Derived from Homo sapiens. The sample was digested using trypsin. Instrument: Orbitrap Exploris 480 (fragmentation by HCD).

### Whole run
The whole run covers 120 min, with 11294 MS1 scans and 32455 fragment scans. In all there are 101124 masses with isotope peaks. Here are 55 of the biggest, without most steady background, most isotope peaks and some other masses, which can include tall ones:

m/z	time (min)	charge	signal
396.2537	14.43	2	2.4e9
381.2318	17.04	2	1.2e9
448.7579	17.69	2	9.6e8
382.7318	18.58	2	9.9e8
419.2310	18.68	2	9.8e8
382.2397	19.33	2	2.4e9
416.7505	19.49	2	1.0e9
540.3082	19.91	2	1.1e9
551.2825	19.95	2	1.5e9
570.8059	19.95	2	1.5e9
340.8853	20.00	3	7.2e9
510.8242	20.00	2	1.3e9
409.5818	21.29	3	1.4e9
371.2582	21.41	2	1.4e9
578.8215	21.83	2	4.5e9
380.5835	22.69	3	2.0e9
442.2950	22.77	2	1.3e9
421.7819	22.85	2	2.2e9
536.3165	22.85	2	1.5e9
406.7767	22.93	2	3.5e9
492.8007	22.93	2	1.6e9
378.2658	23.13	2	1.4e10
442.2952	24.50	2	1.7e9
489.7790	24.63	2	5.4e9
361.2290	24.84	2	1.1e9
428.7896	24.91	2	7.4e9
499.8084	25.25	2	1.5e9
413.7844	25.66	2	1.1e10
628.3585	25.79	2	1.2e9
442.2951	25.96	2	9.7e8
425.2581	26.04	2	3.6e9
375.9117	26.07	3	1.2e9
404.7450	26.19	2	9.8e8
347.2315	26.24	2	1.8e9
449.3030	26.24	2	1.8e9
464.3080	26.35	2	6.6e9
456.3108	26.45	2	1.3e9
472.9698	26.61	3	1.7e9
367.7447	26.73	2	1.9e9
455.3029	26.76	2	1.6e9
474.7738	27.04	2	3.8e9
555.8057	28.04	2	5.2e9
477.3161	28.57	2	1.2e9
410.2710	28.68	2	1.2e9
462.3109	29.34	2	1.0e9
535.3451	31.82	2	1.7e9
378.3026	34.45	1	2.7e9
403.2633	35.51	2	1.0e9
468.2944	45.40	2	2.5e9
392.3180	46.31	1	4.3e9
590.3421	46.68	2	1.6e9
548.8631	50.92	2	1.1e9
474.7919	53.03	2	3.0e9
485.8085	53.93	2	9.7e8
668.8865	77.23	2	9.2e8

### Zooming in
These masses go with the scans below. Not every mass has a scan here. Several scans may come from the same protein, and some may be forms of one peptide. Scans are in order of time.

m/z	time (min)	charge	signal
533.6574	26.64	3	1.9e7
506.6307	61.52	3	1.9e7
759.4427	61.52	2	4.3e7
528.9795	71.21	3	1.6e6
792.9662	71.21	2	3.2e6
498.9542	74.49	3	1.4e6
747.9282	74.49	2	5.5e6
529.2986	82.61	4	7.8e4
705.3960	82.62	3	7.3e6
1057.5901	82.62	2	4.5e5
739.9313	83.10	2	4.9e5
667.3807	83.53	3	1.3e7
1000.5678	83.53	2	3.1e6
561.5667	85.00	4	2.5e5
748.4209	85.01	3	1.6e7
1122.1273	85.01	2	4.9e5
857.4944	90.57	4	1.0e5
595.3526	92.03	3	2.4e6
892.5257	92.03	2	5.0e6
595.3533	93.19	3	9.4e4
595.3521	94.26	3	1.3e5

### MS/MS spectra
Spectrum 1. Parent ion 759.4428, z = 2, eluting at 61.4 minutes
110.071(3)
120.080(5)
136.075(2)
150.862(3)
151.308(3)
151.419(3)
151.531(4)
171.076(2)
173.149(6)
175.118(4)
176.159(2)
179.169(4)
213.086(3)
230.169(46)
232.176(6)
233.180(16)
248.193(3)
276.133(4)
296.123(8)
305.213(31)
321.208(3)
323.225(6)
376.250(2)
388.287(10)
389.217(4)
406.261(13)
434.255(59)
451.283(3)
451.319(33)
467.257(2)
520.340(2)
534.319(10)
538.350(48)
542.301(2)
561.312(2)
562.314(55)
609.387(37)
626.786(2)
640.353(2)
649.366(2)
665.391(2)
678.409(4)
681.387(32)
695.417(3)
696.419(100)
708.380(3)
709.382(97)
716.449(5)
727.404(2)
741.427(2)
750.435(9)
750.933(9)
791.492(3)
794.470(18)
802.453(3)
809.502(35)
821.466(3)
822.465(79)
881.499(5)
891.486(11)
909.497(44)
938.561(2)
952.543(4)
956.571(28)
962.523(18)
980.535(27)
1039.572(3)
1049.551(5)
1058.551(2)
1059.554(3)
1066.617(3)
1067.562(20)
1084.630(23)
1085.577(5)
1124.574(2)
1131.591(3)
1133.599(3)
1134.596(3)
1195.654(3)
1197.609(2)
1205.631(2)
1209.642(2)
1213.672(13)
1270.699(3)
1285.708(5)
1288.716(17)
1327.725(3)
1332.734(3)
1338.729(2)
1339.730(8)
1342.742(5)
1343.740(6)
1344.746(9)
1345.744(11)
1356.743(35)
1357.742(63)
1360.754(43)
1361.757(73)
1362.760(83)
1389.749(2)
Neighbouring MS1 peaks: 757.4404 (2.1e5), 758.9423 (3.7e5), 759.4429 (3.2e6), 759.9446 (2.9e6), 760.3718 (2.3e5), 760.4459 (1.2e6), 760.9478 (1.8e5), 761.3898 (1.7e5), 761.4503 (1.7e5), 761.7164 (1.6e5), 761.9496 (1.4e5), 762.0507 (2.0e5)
Peptide matches:
1) (+304.21)-EQFISASK(+304.21)	very strong
Source protein: Serine protease 1 (PRSS1, P00760, Bos taurus), a common contaminant
Interpreted peaks: {"F immonium": 120.08, "internal QF": 276.13, "cleaved tag": 305.21, "internal QFI": 389.22, "a1": 406.26, "b1": 434.26, "y1": 451.32, "y2-H2O": 520.34, "a2": 534.32, "y2": 538.35, "b2": 562.31, "y3": 609.39, "y4-H2O": 678.41, "a3": 681.39, "y4": 696.42, "b3": 709.38, "precursor-H2O(2+)": 750.44, "precursor-NH3(2+)": 750.93, "y5-H2O": 791.49, "a4": 794.47, "y5": 809.50, "b4": 822.47, "a5": 881.50, "b5-H2O": 891.49, "b5": 909.50, "y6-H2O": 938.56, "a6": 952.54, "y6": 956.57, "b6-H2O": 962.52, "b6": 980.54, "a7": 1039.57, "b7-H2O": 1049.55, "y7-H2O": 1066.62, "b7": 1067.56, "y7": 1084.63}

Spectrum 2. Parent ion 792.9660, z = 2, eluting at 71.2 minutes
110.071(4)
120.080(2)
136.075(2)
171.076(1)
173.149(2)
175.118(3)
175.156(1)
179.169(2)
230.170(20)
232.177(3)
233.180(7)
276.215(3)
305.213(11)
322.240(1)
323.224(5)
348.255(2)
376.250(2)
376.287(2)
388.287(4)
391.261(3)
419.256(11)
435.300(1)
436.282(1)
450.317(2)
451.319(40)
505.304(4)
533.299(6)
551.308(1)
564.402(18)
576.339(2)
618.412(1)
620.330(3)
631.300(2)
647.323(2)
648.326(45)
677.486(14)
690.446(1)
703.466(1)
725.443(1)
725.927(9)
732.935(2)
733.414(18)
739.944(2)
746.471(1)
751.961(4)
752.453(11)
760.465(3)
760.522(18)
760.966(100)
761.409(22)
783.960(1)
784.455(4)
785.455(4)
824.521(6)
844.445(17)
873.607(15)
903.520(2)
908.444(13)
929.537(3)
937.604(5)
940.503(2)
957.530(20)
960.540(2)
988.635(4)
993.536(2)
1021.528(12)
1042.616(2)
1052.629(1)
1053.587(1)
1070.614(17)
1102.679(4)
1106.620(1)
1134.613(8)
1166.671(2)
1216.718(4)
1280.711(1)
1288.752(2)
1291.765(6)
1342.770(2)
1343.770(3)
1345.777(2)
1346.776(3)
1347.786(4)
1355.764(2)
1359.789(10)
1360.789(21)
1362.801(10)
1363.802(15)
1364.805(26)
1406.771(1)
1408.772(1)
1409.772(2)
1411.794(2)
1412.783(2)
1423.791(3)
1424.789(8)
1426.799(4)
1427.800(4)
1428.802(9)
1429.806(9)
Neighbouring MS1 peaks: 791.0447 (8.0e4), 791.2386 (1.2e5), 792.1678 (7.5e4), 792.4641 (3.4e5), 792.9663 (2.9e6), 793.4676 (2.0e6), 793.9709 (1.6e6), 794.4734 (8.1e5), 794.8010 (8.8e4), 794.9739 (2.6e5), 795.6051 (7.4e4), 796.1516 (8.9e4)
Peptide matches:
1) (+304.21)-NNDIM(+15.99)LIK(+304.21)	very strong
Source protein: Serine protease 1 (PRSS1, P00760, Bos taurus) (or a close relative), a common contaminant
Interpreted peaks: {"cleaved tag": 305.21, "a1": 391.26, "b1": 419.26, "y1": 451.32, "a2": 505.30, "b2": 533.30, "y2": 564.40, "a3": 620.33, "b3-NH3": 631.30, "b3": 648.33, "y3": 677.49, "a4": 733.41, "y4-CH4SO": 760.52, "precursor-CH4SO(2+)": 760.97, "b4": 761.41, "precursor-H2O(2+)": 783.96, "precursor-NH3(2+)": 784.46, "y4": 824.52, "b5-CH4SO": 844.45, "y5-CH4SO": 873.61, "b5": 908.44, "y5": 937.60, "b6-CH4SO": 957.53, "y6-CH4SO": 988.64, "a6": 993.54, "b6": 1021.53, "y6": 1052.63, "b7-CH4SO": 1070.61, "y7-CH4SO": 1102.68, "a7": 1106.62, "b7": 1134.61, "y7": 1166.67}

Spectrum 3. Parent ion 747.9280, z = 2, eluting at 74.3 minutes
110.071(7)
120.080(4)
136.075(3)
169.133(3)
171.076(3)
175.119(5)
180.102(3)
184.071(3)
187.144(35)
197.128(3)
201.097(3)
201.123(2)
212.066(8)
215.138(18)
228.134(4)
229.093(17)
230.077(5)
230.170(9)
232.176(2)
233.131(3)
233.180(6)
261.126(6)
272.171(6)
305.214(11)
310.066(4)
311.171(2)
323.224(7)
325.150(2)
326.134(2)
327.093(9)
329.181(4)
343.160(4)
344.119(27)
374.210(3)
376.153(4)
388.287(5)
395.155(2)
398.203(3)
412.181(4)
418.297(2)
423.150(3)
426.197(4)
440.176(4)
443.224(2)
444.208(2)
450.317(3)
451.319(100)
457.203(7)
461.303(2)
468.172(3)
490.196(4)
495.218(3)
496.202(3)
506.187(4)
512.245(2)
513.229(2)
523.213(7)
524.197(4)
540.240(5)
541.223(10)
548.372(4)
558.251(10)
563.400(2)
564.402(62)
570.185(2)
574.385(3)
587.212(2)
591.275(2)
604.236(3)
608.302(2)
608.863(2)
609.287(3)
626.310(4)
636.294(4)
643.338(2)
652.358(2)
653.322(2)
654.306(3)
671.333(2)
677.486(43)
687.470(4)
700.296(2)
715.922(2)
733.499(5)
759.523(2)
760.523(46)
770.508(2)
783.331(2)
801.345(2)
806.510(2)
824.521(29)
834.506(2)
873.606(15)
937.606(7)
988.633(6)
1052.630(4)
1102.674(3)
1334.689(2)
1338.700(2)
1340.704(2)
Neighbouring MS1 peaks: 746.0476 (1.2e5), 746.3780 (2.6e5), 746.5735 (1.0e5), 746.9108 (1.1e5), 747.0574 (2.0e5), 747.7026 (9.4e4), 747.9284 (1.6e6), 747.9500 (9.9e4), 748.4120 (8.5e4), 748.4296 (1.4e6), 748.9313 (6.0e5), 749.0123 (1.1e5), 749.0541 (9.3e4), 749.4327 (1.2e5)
Against scan 2, the neutral mass is about 90.08 Da lighter. Shared peaks include scan 2's y1, y2, y3, y4, y5 and y6. Shifted by that mass: scan 2's b1 to 329.18 (b3 here), b2 to 443.22 (b4 here), b3 to 558.25 (b5 here), b4 to 671.33 (b6 here).
Peptide matches:
1) TLNNDIM(+15.99)LIK(+304.21)	very strong
Source protein: Serine protease 1 (PRSS1, P00760, Bos taurus), a common contaminant
Interpreted peaks: {"a2": 187.14, "b2-H2O": 197.13, "internal NN-CO": 201.10, "b2": 215.14, "internal LN": 228.13, "internal NN": 229.09, "internal ND": 230.08, "internal IM(+15.99)-CO": 233.13, "internal IM(+15.99)": 261.13, "cleaved tag": 305.21, "b3-H2O": 311.17, "b3": 329.18, "internal NDI": 343.16, "internal NND": 344.12, "internal IM(+15.99)L": 374.21, "internal DIM(+15.99)": 376.15, "b4-NH3": 426.20, "b4": 443.22, "y1": 451.32, "internal LNND": 457.20, "internal NDIM(+15.99)": 490.20, "b5-H2O": 540.24, "b5-NH3": 541.22, "b5": 558.25, "y2": 564.40, "a6": 643.34, "b6-H2O": 653.32, "b6-NH3": 654.31, "b6": 671.33, "y3": 677.49, "y4-CH4SO": 760.52, "b7-NH3": 801.35, "y4-H2O": 806.51, "y4": 824.52, "y5-CH4SO": 873.61, "y5": 937.61, "y6-CH4SO": 988.63, "y6": 1052.63, "y7-CH4SO": 1102.67}

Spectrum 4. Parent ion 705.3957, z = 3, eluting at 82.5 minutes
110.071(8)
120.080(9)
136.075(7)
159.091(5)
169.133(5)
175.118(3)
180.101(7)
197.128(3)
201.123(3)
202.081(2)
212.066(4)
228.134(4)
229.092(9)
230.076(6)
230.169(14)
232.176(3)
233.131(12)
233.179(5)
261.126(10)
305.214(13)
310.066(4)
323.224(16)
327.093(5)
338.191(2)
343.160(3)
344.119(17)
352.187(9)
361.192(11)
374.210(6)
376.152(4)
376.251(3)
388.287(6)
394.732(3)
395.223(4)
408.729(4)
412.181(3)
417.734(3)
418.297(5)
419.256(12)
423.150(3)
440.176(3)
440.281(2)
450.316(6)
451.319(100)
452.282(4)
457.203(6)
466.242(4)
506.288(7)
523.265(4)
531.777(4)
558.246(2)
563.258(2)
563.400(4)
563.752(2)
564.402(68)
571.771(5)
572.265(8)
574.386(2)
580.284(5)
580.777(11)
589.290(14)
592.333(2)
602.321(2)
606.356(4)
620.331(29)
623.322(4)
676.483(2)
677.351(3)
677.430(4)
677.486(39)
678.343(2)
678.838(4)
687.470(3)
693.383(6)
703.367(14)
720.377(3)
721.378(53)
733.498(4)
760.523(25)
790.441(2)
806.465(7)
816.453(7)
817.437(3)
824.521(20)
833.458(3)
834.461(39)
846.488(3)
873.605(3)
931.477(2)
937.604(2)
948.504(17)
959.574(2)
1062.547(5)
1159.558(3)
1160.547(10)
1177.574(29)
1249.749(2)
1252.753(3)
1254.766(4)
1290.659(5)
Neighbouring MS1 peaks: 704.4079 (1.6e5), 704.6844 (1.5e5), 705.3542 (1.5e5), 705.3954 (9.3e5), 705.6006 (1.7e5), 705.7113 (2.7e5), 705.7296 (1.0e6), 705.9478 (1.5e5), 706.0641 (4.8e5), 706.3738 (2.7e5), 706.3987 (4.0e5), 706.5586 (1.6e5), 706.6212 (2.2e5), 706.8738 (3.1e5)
Compared with scan 2, the neutral mass is about 529.25 Da heavier. Shared peaks include scan 2's b1, y1, y2, y3, y4 and y5. Moved by the same mass: that scan's b2 to 1062.55 (b7 here), b3 to 1177.57 (b8 here), b4 to 1290.66 (b9 here).
Peptide matches:
1) (+304.21)-NSNTLNNDIM(+15.99)LIK(+304.21)	very strong
Source protein: Serine protease 1 (PRSS1, P00760, Bos taurus), a common contaminant
Interpreted peaks: {"internal SN": 202.08, "internal LN": 228.13, "internal NN": 229.09, "internal ND": 230.08, "internal IM(+15.99)-CO": 233.13, "internal IM(+15.99)": 261.13, "cleaved tag": 305.21, "internal NDI": 343.16, "internal NND": 344.12, "internal IM(+15.99)L": 374.21, "internal DIM(+15.99)": 376.15, "b1": 419.26, "y1": 451.32, "internal LNND": 457.20, "b2": 506.29, "y2": 564.40, "a3": 592.33, "b3-H2O": 602.32, "b3": 620.33, "y3": 677.49, "a4": 693.38, "b4-H2O": 703.37, "b4": 721.38, "y4-CH4SO": 760.52, "a5": 806.47, "b5-H2O": 816.45, "b5-NH3": 817.44, "y4": 824.52, "b5": 834.46, "y5-CH4SO": 873.61, "b6-NH3": 931.48, "y5": 937.60, "b6": 948.50, "b7": 1062.55, "b8-H2O": 1159.56, "b8-NH3": 1160.55, "b8": 1177.57, "b9": 1290.66}

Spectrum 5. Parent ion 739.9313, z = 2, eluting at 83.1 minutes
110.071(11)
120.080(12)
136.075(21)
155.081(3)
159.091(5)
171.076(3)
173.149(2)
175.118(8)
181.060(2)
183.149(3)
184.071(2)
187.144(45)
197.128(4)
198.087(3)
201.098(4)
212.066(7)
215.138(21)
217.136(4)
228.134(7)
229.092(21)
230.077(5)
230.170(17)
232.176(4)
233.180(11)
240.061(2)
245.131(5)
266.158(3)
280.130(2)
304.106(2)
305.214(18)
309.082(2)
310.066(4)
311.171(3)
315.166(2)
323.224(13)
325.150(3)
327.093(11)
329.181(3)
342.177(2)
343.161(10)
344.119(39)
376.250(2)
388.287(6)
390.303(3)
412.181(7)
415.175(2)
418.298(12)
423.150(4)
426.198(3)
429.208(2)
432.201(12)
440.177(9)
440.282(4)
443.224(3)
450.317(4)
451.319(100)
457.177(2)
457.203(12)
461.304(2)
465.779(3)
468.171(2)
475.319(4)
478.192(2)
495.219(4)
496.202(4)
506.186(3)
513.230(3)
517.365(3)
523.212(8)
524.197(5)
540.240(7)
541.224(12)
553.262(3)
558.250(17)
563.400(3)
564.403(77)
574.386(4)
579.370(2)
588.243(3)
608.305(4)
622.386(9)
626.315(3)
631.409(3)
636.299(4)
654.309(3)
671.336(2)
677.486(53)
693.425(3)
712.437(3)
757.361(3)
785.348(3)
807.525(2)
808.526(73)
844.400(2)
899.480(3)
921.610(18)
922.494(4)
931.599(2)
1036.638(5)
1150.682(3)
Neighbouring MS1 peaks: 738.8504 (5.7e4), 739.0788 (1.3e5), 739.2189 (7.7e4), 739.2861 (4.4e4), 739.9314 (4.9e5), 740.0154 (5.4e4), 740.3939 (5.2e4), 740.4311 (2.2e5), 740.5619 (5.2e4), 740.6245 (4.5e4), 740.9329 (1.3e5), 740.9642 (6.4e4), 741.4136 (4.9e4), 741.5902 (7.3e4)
Compared with scan 3, this peptide measures about 15.99 Da lighter. The peaks in common include scan 3's b2, b3, b4, b5, b6, y1, y2 and y3. Moved by the same mass: that scan's y4 to 808.53, y5 to 921.61, y6 to 1036.64.
Peptide matches:
1) TLNNDIMLIK(+304.21)	very strong
Source protein: Serine protease 1 (PRSS1, P00760, Bos taurus), a common contaminant
Interpreted peaks: {"a2": 187.14, "b2-H2O": 197.13, "internal NN-CO": 201.10, "b2": 215.14, "internal IM-CO": 217.14, "internal LN": 228.13, "internal NN": 229.09, "internal ND": 230.08, "internal IM": 245.13, "cleaved tag": 305.21, "b3-H2O": 311.17, "b3": 329.18, "internal LNN": 342.18, "internal NDI": 343.16, "internal NND": 344.12, "b4-NH3": 426.20, "b4": 443.22, "y1": 451.32, "internal LNND": 457.20, "y5(2+)": 461.30, "b5-H2O": 540.24, "b5-NH3": 541.22, "b5": 558.25, "y2": 564.40, "b6-NH3": 654.31, "b6": 671.34, "y3": 677.49, "b7-NH3": 785.35, "y4": 808.53, "y5": 921.61, "y6": 1036.64, "y7": 1150.68}

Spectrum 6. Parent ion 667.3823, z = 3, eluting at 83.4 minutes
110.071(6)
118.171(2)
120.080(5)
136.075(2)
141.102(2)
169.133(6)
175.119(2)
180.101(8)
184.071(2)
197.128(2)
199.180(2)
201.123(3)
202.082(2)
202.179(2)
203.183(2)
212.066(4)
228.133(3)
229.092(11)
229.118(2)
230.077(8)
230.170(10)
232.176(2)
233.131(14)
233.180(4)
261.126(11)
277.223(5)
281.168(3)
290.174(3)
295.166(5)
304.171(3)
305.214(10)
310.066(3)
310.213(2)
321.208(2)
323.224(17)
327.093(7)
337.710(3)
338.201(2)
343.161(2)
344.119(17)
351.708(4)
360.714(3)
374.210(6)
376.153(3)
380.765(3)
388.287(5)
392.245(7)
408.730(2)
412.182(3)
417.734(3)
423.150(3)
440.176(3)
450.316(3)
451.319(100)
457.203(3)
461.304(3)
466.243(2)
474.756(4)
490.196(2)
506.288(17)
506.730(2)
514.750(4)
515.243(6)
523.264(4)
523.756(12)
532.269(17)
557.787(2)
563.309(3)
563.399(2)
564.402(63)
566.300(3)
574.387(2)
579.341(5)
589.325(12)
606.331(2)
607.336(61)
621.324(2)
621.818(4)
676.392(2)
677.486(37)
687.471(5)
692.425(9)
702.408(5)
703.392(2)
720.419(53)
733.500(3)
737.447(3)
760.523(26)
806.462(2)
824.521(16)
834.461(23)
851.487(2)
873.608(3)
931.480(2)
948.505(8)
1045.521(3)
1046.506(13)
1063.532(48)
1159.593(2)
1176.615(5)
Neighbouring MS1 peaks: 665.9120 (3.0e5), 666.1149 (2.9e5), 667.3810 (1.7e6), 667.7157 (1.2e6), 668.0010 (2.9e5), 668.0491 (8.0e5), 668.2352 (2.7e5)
Compared with scan 4, this peptide measures about 114.04 Da lighter. The peaks in common include scan 4's y1, y2, y3 and y4. Moved by the same mass: scan 4's b2 to 392.25 (b1 here), b3 to 506.29 (b2 here), b4 to 607.34 (b3 here), b5 to 720.42 (b4 here), b6 to 834.46 (b5 here).
Peptide matches:
1) (+304.21)-SNTLNNDIM(+15.99)LIK(+304.21)	very strong
Source protein: Serine protease 1 (PRSS1, P00760, Bos taurus), a common contaminant
Interpreted peaks: {"internal DI-CO": 201.12, "internal ND-CO": 202.08, "internal LN": 228.13, "internal NN": 229.09, "internal DI": 229.12, "internal ND": 230.08, "internal IM(+15.99)-CO": 233.13, "internal IM(+15.99)": 261.13, "cleaved tag": 305.21, "internal NDI": 343.16, "internal NND": 344.12, "internal IM(+15.99)L": 374.21, "internal DIM(+15.99)": 376.15, "b1": 392.25, "y1": 451.32, "internal LNND": 457.20, "internal NDIM(+15.99)": 490.20, "b2": 506.29, "y2": 564.40, "a3": 579.34, "b3-H2O": 589.33, "b3": 607.34, "y3": 677.49, "a4": 692.43, "b4-H2O": 702.41, "b4-NH3": 703.39, "b4": 720.42, "y4-CH4SO": 760.52, "a5": 806.46, "y4": 824.52, "b5": 834.46, "y5-CH4SO": 873.61, "b6-NH3": 931.48, "b6": 948.51, "b7-H2O": 1045.52, "b7-NH3": 1046.51, "b7": 1063.53, "b8-NH3": 1159.59, "b8": 1176.62}

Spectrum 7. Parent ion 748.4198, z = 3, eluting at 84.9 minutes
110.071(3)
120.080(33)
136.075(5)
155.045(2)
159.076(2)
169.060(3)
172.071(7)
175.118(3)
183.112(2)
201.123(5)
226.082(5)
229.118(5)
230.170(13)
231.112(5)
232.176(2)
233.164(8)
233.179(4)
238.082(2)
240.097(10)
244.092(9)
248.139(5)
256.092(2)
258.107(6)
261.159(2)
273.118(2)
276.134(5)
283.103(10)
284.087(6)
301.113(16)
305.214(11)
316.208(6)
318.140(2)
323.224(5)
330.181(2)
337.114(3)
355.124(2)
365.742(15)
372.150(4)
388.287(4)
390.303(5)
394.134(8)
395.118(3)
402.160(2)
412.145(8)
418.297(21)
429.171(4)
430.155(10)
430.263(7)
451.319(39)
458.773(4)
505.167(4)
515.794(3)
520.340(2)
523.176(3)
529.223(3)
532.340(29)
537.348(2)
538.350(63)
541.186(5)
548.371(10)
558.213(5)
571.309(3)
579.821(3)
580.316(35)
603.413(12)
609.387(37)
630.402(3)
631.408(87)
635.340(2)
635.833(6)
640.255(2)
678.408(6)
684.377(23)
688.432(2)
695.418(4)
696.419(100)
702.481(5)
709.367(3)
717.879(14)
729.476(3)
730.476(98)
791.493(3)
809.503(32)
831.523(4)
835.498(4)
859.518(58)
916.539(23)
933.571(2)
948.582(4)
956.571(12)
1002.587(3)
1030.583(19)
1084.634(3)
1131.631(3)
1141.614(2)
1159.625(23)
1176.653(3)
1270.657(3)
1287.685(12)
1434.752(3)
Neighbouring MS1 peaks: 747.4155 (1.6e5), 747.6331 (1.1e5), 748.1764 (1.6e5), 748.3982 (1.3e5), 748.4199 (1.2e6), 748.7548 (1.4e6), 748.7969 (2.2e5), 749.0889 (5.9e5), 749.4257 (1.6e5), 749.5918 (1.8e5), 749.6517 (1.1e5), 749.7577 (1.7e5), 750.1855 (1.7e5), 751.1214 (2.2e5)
Compared with scan 1, the neutral mass is about 725.37 Da heavier. Recurring here: that scan's y1, y2, y3, y4, y5, y6 and y7. Shifted by that mass: scan 1's b1 to 1159.63 (b8 here), b2 to 1287.69 (b9 here), b3 to 1434.75 (b10 here).
Peptide matches:
1) (+304.21)-INVVEGNEQFISASK(+304.21)	very strong
Source protein: Serine protease 1 (PRSS1, P00760, Bos taurus), a common contaminant
Interpreted peaks: {"F immonium": 120.08, "internal SA": 159.08, "internal GN": 172.07, "internal IS-H2O": 183.11, "internal IS": 201.12, "internal NE-H2O": 226.08, "internal VE": 229.12, "internal FI-CO": 233.16, "internal EQ-H2O": 240.10, "internal NE": 244.09, "internal QF-CO": 248.14, "internal EQ": 258.11, "internal FI": 261.16, "internal QF": 276.13, "internal EGN-H2O": 283.10, "internal EGN": 301.11, "cleaved tag": 305.21, "internal NEQ": 372.15, "a1": 390.30, "b1": 418.30, "internal GNEQ": 429.17, "internal EGNE": 430.16, "y1": 451.32, "y2-H2O": 520.34, "b2": 532.34, "y2": 538.35, "y13(3+)": 571.31, "a3": 603.41, "y3": 609.39, "b3": 631.41, "y4-H2O": 678.41, "y4": 696.42, "a4": 702.48, "b4": 730.48, "y5-H2O": 791.49, "y5": 809.50, "a5": 831.52, "b5": 859.52, "b6": 916.54, "y6": 956.57, "a7": 1002.59, "b7": 1030.58, "y7": 1084.63, "a8": 1131.63, "b8-H2O": 1141.61, "b8": 1159.63, "b9-NH3": 1270.66, "b9": 1287.69, "b10": 1434.75}

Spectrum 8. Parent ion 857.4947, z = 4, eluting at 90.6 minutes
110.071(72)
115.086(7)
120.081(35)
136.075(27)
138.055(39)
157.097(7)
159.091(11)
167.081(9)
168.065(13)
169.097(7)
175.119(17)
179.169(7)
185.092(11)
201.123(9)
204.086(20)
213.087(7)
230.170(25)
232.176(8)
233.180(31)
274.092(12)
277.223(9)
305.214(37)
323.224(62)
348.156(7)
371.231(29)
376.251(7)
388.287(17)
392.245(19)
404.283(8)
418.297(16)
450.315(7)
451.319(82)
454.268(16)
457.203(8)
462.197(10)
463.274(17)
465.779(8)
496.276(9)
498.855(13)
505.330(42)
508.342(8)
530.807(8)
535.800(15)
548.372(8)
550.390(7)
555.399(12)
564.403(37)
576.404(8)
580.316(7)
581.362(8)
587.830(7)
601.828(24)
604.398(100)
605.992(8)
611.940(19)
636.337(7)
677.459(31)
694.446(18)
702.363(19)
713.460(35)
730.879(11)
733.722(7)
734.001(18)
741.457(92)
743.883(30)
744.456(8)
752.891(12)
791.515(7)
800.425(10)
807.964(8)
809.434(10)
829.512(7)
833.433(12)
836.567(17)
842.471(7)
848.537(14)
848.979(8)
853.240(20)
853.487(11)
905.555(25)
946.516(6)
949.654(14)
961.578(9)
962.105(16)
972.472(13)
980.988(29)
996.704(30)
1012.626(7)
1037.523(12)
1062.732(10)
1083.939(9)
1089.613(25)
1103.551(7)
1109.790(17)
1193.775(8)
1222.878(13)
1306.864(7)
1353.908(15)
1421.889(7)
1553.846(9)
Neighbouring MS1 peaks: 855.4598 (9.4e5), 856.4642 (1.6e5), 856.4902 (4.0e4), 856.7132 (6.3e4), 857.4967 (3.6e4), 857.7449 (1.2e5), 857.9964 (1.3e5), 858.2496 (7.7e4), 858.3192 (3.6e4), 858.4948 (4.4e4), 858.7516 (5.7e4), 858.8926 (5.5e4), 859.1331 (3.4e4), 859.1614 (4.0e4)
Relative to scan 6, this peptide measures about 1426.82 Da heavier. Shared peaks include scan 6's b1, y1 and y2.
Peptide matches:
1) (+304.21)-SIVHPSYNSNTLNNDIMLIK(+304.21)LK(+304.21)	very strong
Source protein: Serine protease 1 (PRSS1, P00760, Bos taurus), a common contaminant
Interpreted peaks: {"H immonium": 110.07, "Y immonium": 136.08, "internal PS-CO": 157.10, "internal PS-H2O": 167.08, "internal PS": 185.09, "cleaved tag": 305.21, "internal PSY": 348.16, "b4(2+)": 371.23, "b1": 392.25, "y1": 451.32, "b6-H2O(2+)": 454.27, "internal LNND": 457.20, "internal PSYN": 462.20, "b6(2+)": 463.27, "y3(2+)": 498.86, "b2": 505.33, "b7-H2O(2+)": 535.80, "y4(2+)": 555.40, "y2": 564.40, "a3": 576.40, "b8(2+)": 601.83, "b3": 604.40, "y5(2+)": 611.94, "b9-H2O(2+)": 636.34, "y6(2+)": 677.46, "b10(2+)": 702.36, "a4": 713.46, "y7(2+)": 734.00, "b4": 741.46, "b11-H2O(2+)": 743.88, "b11(2+)": 752.89, "y8(2+)": 791.52, "b12-H2O(2+)": 800.43, "b12(2+)": 809.43, "y9(2+)": 848.54, "precursor-NH3(4+)": 853.24, "precursor-NH3(4+) 13C": 853.49, "y10(2+)": 905.56, "y11(2+)": 962.11, "b15-NH3(2+)": 972.47, "b15(2+)": 980.99, "y3": 996.70, "y12(2+)": 1012.63, "b16(2+)": 1037.52, "y4": 1109.79, "y5": 1222.88, "y6": 1353.91}

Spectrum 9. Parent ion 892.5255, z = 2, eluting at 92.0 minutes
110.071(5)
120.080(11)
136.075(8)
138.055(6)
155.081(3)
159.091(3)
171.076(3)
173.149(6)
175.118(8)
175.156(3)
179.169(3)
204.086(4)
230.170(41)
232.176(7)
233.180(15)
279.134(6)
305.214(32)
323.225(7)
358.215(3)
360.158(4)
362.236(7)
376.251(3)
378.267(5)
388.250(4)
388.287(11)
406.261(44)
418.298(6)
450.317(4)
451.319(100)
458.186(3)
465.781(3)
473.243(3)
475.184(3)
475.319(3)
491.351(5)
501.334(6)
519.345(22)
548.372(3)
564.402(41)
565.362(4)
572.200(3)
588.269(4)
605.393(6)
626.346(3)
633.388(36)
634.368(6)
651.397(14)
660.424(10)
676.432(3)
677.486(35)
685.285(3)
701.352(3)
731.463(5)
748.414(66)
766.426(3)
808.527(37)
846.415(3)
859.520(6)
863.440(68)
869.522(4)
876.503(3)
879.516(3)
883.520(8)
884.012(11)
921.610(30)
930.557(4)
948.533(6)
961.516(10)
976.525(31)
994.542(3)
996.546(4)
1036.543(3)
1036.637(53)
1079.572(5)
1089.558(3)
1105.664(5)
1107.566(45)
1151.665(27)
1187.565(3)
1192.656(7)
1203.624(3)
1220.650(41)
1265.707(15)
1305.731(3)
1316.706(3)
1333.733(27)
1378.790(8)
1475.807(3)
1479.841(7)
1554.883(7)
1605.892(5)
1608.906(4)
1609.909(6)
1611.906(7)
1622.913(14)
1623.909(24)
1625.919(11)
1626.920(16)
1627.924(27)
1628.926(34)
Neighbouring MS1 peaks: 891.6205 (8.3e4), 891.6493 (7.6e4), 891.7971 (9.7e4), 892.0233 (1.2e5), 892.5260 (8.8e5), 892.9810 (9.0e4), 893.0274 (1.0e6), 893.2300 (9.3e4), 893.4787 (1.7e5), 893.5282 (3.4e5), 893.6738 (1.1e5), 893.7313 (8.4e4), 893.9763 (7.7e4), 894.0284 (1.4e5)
Relative to scan 5, the neutral mass is about 305.19 Da heavier. Recurring here: scan 5's y1, y2, y3, y4, y5 and y6. Moved by the same mass: scan 5's b4 to 748.41, b5 to 863.44, b6 to 976.53.
Peptide matches:
1) (+304.21)-TLNN(+0.98)DIMLIK(+304.21)	very strong
Source protein: Serine protease 1 (PRSS1, P00760, Bos taurus), a common contaminant
Interpreted peaks: {"cleaved tag": 305.21, "internal IML": 358.22, "internal DIM": 360.16, "a1": 378.27, "b1": 406.26, "y1": 451.32, "internal LNN(+0.98)D": 458.19, "internal DIML": 473.24, "internal N(+0.98)DIM": 475.18, "a2": 491.35, "b2-H2O": 501.33, "b2": 519.35, "y2": 564.40, "a3": 605.39, "b3": 633.39, "y3": 677.49, "b4": 748.41, "y4": 808.53, "b5-NH3": 846.42, "b5": 863.44, "precursor-H2O(2+)": 883.52, "precursor-NH3(2+)": 884.01, "y5": 921.61, "a6": 948.53, "b6": 976.53, "y6": 1036.64, "a7": 1079.57, "b7-H2O": 1089.56, "b7": 1107.57, "y7": 1151.67, "a8": 1192.66, "b8-NH3": 1203.62, "b8": 1220.65, "y8": 1265.71, "a9": 1305.73, "b9-NH3": 1316.71, "b9": 1333.73, "y9": 1378.79}

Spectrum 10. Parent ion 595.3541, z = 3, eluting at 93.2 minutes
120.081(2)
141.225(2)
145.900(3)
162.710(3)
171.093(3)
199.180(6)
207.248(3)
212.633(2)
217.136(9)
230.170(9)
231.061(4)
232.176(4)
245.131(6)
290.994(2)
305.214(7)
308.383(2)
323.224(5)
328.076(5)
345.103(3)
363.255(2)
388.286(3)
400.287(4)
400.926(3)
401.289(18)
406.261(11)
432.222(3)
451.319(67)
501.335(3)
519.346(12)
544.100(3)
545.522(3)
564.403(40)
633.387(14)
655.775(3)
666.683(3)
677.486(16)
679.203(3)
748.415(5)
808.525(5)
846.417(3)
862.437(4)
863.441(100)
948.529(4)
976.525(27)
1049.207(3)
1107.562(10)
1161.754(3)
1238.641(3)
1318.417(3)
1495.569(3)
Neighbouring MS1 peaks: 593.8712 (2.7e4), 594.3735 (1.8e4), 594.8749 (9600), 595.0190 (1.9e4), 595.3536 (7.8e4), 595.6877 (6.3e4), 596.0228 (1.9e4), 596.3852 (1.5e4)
The same neutral mass as scan 9, at another charge. Shared peaks include that scan's b4, b5, b6, b7, y1, y2, y3 and y4.
Peptide matches:
1) (+304.21)-TLNN(+0.98)DIMLIK(+304.21)	very strong
Source protein: Serine protease 1 (PRSS1, P00760, Bos taurus), a common contaminant
Interpreted peaks: {"internal IM-CO": 217.14, "internal N(+0.98)D": 231.06, "internal IM": 245.13, "cleaved tag": 305.21, "internal NN(+0.98)D": 345.10, "b1": 406.26, "y1": 451.32, "b2-H2O": 501.34, "b2": 519.35, "y2": 564.40, "b3": 633.39, "y3": 677.49, "b4": 748.42, "y4": 808.53, "b5-NH3": 846.42, "b5": 863.44, "a6": 948.53, "b6": 976.53, "b7": 1107.56}

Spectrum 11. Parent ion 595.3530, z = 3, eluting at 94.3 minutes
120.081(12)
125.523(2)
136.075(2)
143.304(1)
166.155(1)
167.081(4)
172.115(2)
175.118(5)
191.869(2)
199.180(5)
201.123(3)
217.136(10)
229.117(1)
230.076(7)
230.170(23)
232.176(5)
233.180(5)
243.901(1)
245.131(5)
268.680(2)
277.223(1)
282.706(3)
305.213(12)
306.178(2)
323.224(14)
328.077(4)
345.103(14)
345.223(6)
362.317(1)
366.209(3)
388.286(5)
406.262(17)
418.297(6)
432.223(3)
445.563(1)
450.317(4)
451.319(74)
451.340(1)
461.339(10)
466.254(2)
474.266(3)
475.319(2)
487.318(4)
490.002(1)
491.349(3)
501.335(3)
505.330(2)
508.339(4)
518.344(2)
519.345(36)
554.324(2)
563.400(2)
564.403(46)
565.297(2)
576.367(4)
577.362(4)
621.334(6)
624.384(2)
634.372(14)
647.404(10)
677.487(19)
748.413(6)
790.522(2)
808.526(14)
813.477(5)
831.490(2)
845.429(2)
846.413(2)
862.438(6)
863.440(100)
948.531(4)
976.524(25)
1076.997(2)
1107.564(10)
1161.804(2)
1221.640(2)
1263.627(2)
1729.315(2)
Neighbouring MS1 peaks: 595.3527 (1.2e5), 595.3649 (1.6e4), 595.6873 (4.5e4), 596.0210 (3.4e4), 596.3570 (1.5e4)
The same neutral mass as scan 9, at another charge, but 2 min later. A modification may sit on another residue here, which would move the fragments between the two sites. Recurring here: scan 9's b4, b5, b6, b7, y1, y2, y3 and y4.
Peptide matches:
1) (+304.21)-TLN(+0.98)NDIMLIK(+304.21)	very strong
Source protein: Serine protease 1 (PRSS1, P00760, Bos taurus), a common contaminant
Interpreted peaks: {"internal LN(+0.98)-CO": 201.12, "internal IM-CO": 217.14, "internal LN(+0.98)": 229.12, "internal N(+0.98)N": 230.08, "internal IM": 245.13, "y2(2+)": 282.71, "cleaved tag": 305.21, "internal N(+0.98)ND": 345.10, "b1": 406.26, "y1": 451.32, "a2": 491.35, "b2-H2O": 501.34, "b2": 519.35, "y2": 564.40, "b3": 634.37, "y3": 677.49, "b4": 748.41, "y4": 808.53, "b5-H2O": 845.43, "b5-NH3": 846.41, "b5": 863.44, "a6": 948.53, "b6": 976.52, "b7": 1107.56}

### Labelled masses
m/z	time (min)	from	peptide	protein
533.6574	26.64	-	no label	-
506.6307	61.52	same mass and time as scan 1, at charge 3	(+304.21)-EQFISASK(+304.21)	PRSS1 of Bos taurus, a contaminant
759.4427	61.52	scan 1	(+304.21)-EQFISASK(+304.21)	PRSS1 of Bos taurus, a contaminant
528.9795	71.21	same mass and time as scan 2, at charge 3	(+304.21)-NNDIM(+15.99)LIK(+304.21)	PRSS1 of Bos taurus (or a close relative), a contaminant
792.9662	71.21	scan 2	(+304.21)-NNDIM(+15.99)LIK(+304.21)	PRSS1 of Bos taurus (or a close relative), a contaminant
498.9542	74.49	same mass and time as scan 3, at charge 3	TLNNDIM(+15.99)LIK(+304.21)	PRSS1 of Bos taurus, a contaminant
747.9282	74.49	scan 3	TLNNDIM(+15.99)LIK(+304.21)	PRSS1 of Bos taurus, a contaminant
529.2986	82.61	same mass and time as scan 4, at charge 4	(+304.21)-NSNTLNNDIM(+15.99)LIK(+304.21)	PRSS1 of Bos taurus, a contaminant
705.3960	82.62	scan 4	(+304.21)-NSNTLNNDIM(+15.99)LIK(+304.21)	PRSS1 of Bos taurus, a contaminant
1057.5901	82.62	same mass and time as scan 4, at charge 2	(+304.21)-NSNTLNNDIM(+15.99)LIK(+304.21)	PRSS1 of Bos taurus, a contaminant
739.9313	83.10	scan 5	TLNNDIMLIK(+304.21)	PRSS1 of Bos taurus, a contaminant
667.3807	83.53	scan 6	(+304.21)-SNTLNNDIM(+15.99)LIK(+304.21)	PRSS1 of Bos taurus, a contaminant
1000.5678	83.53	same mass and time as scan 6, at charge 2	(+304.21)-SNTLNNDIM(+15.99)LIK(+304.21)	PRSS1 of Bos taurus, a contaminant
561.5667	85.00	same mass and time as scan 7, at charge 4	(+304.21)-INVVEGNEQFISASK(+304.21)	PRSS1 of Bos taurus, a contaminant
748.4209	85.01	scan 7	(+304.21)-INVVEGNEQFISASK(+304.21)	PRSS1 of Bos taurus, a contaminant
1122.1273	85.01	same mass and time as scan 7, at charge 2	(+304.21)-INVVEGNEQFISASK(+304.21)	PRSS1 of Bos taurus, a contaminant
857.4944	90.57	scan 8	(+304.21)-SIVHPSYNSNTLNNDIMLIK(+304.21)LK(+304.21)	PRSS1 of Bos taurus, a contaminant
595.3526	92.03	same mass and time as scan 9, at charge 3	(+304.21)-TLNN(+0.98)DIMLIK(+304.21)	PRSS1 of Bos taurus, a contaminant
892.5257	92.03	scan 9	(+304.21)-TLNN(+0.98)DIMLIK(+304.21)	PRSS1 of Bos taurus, a contaminant
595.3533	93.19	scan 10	(+304.21)-TLNN(+0.98)DIMLIK(+304.21)	PRSS1 of Bos taurus, a contaminant
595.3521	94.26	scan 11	(+304.21)-TLN(+0.98)NDIMLIK(+304.21)	PRSS1 of Bos taurus, a contaminant

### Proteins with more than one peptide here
- Scans 1, 2, 3, 4, 5, 6, 7, 8, 9, 10 and 11: 7 peptides of Serine protease 1 (PRSS1, P00760, Bos taurus), a common contaminant. These scans cover residues 78-114 of its 246 residues. 1 of the peptides could also come from a close relative.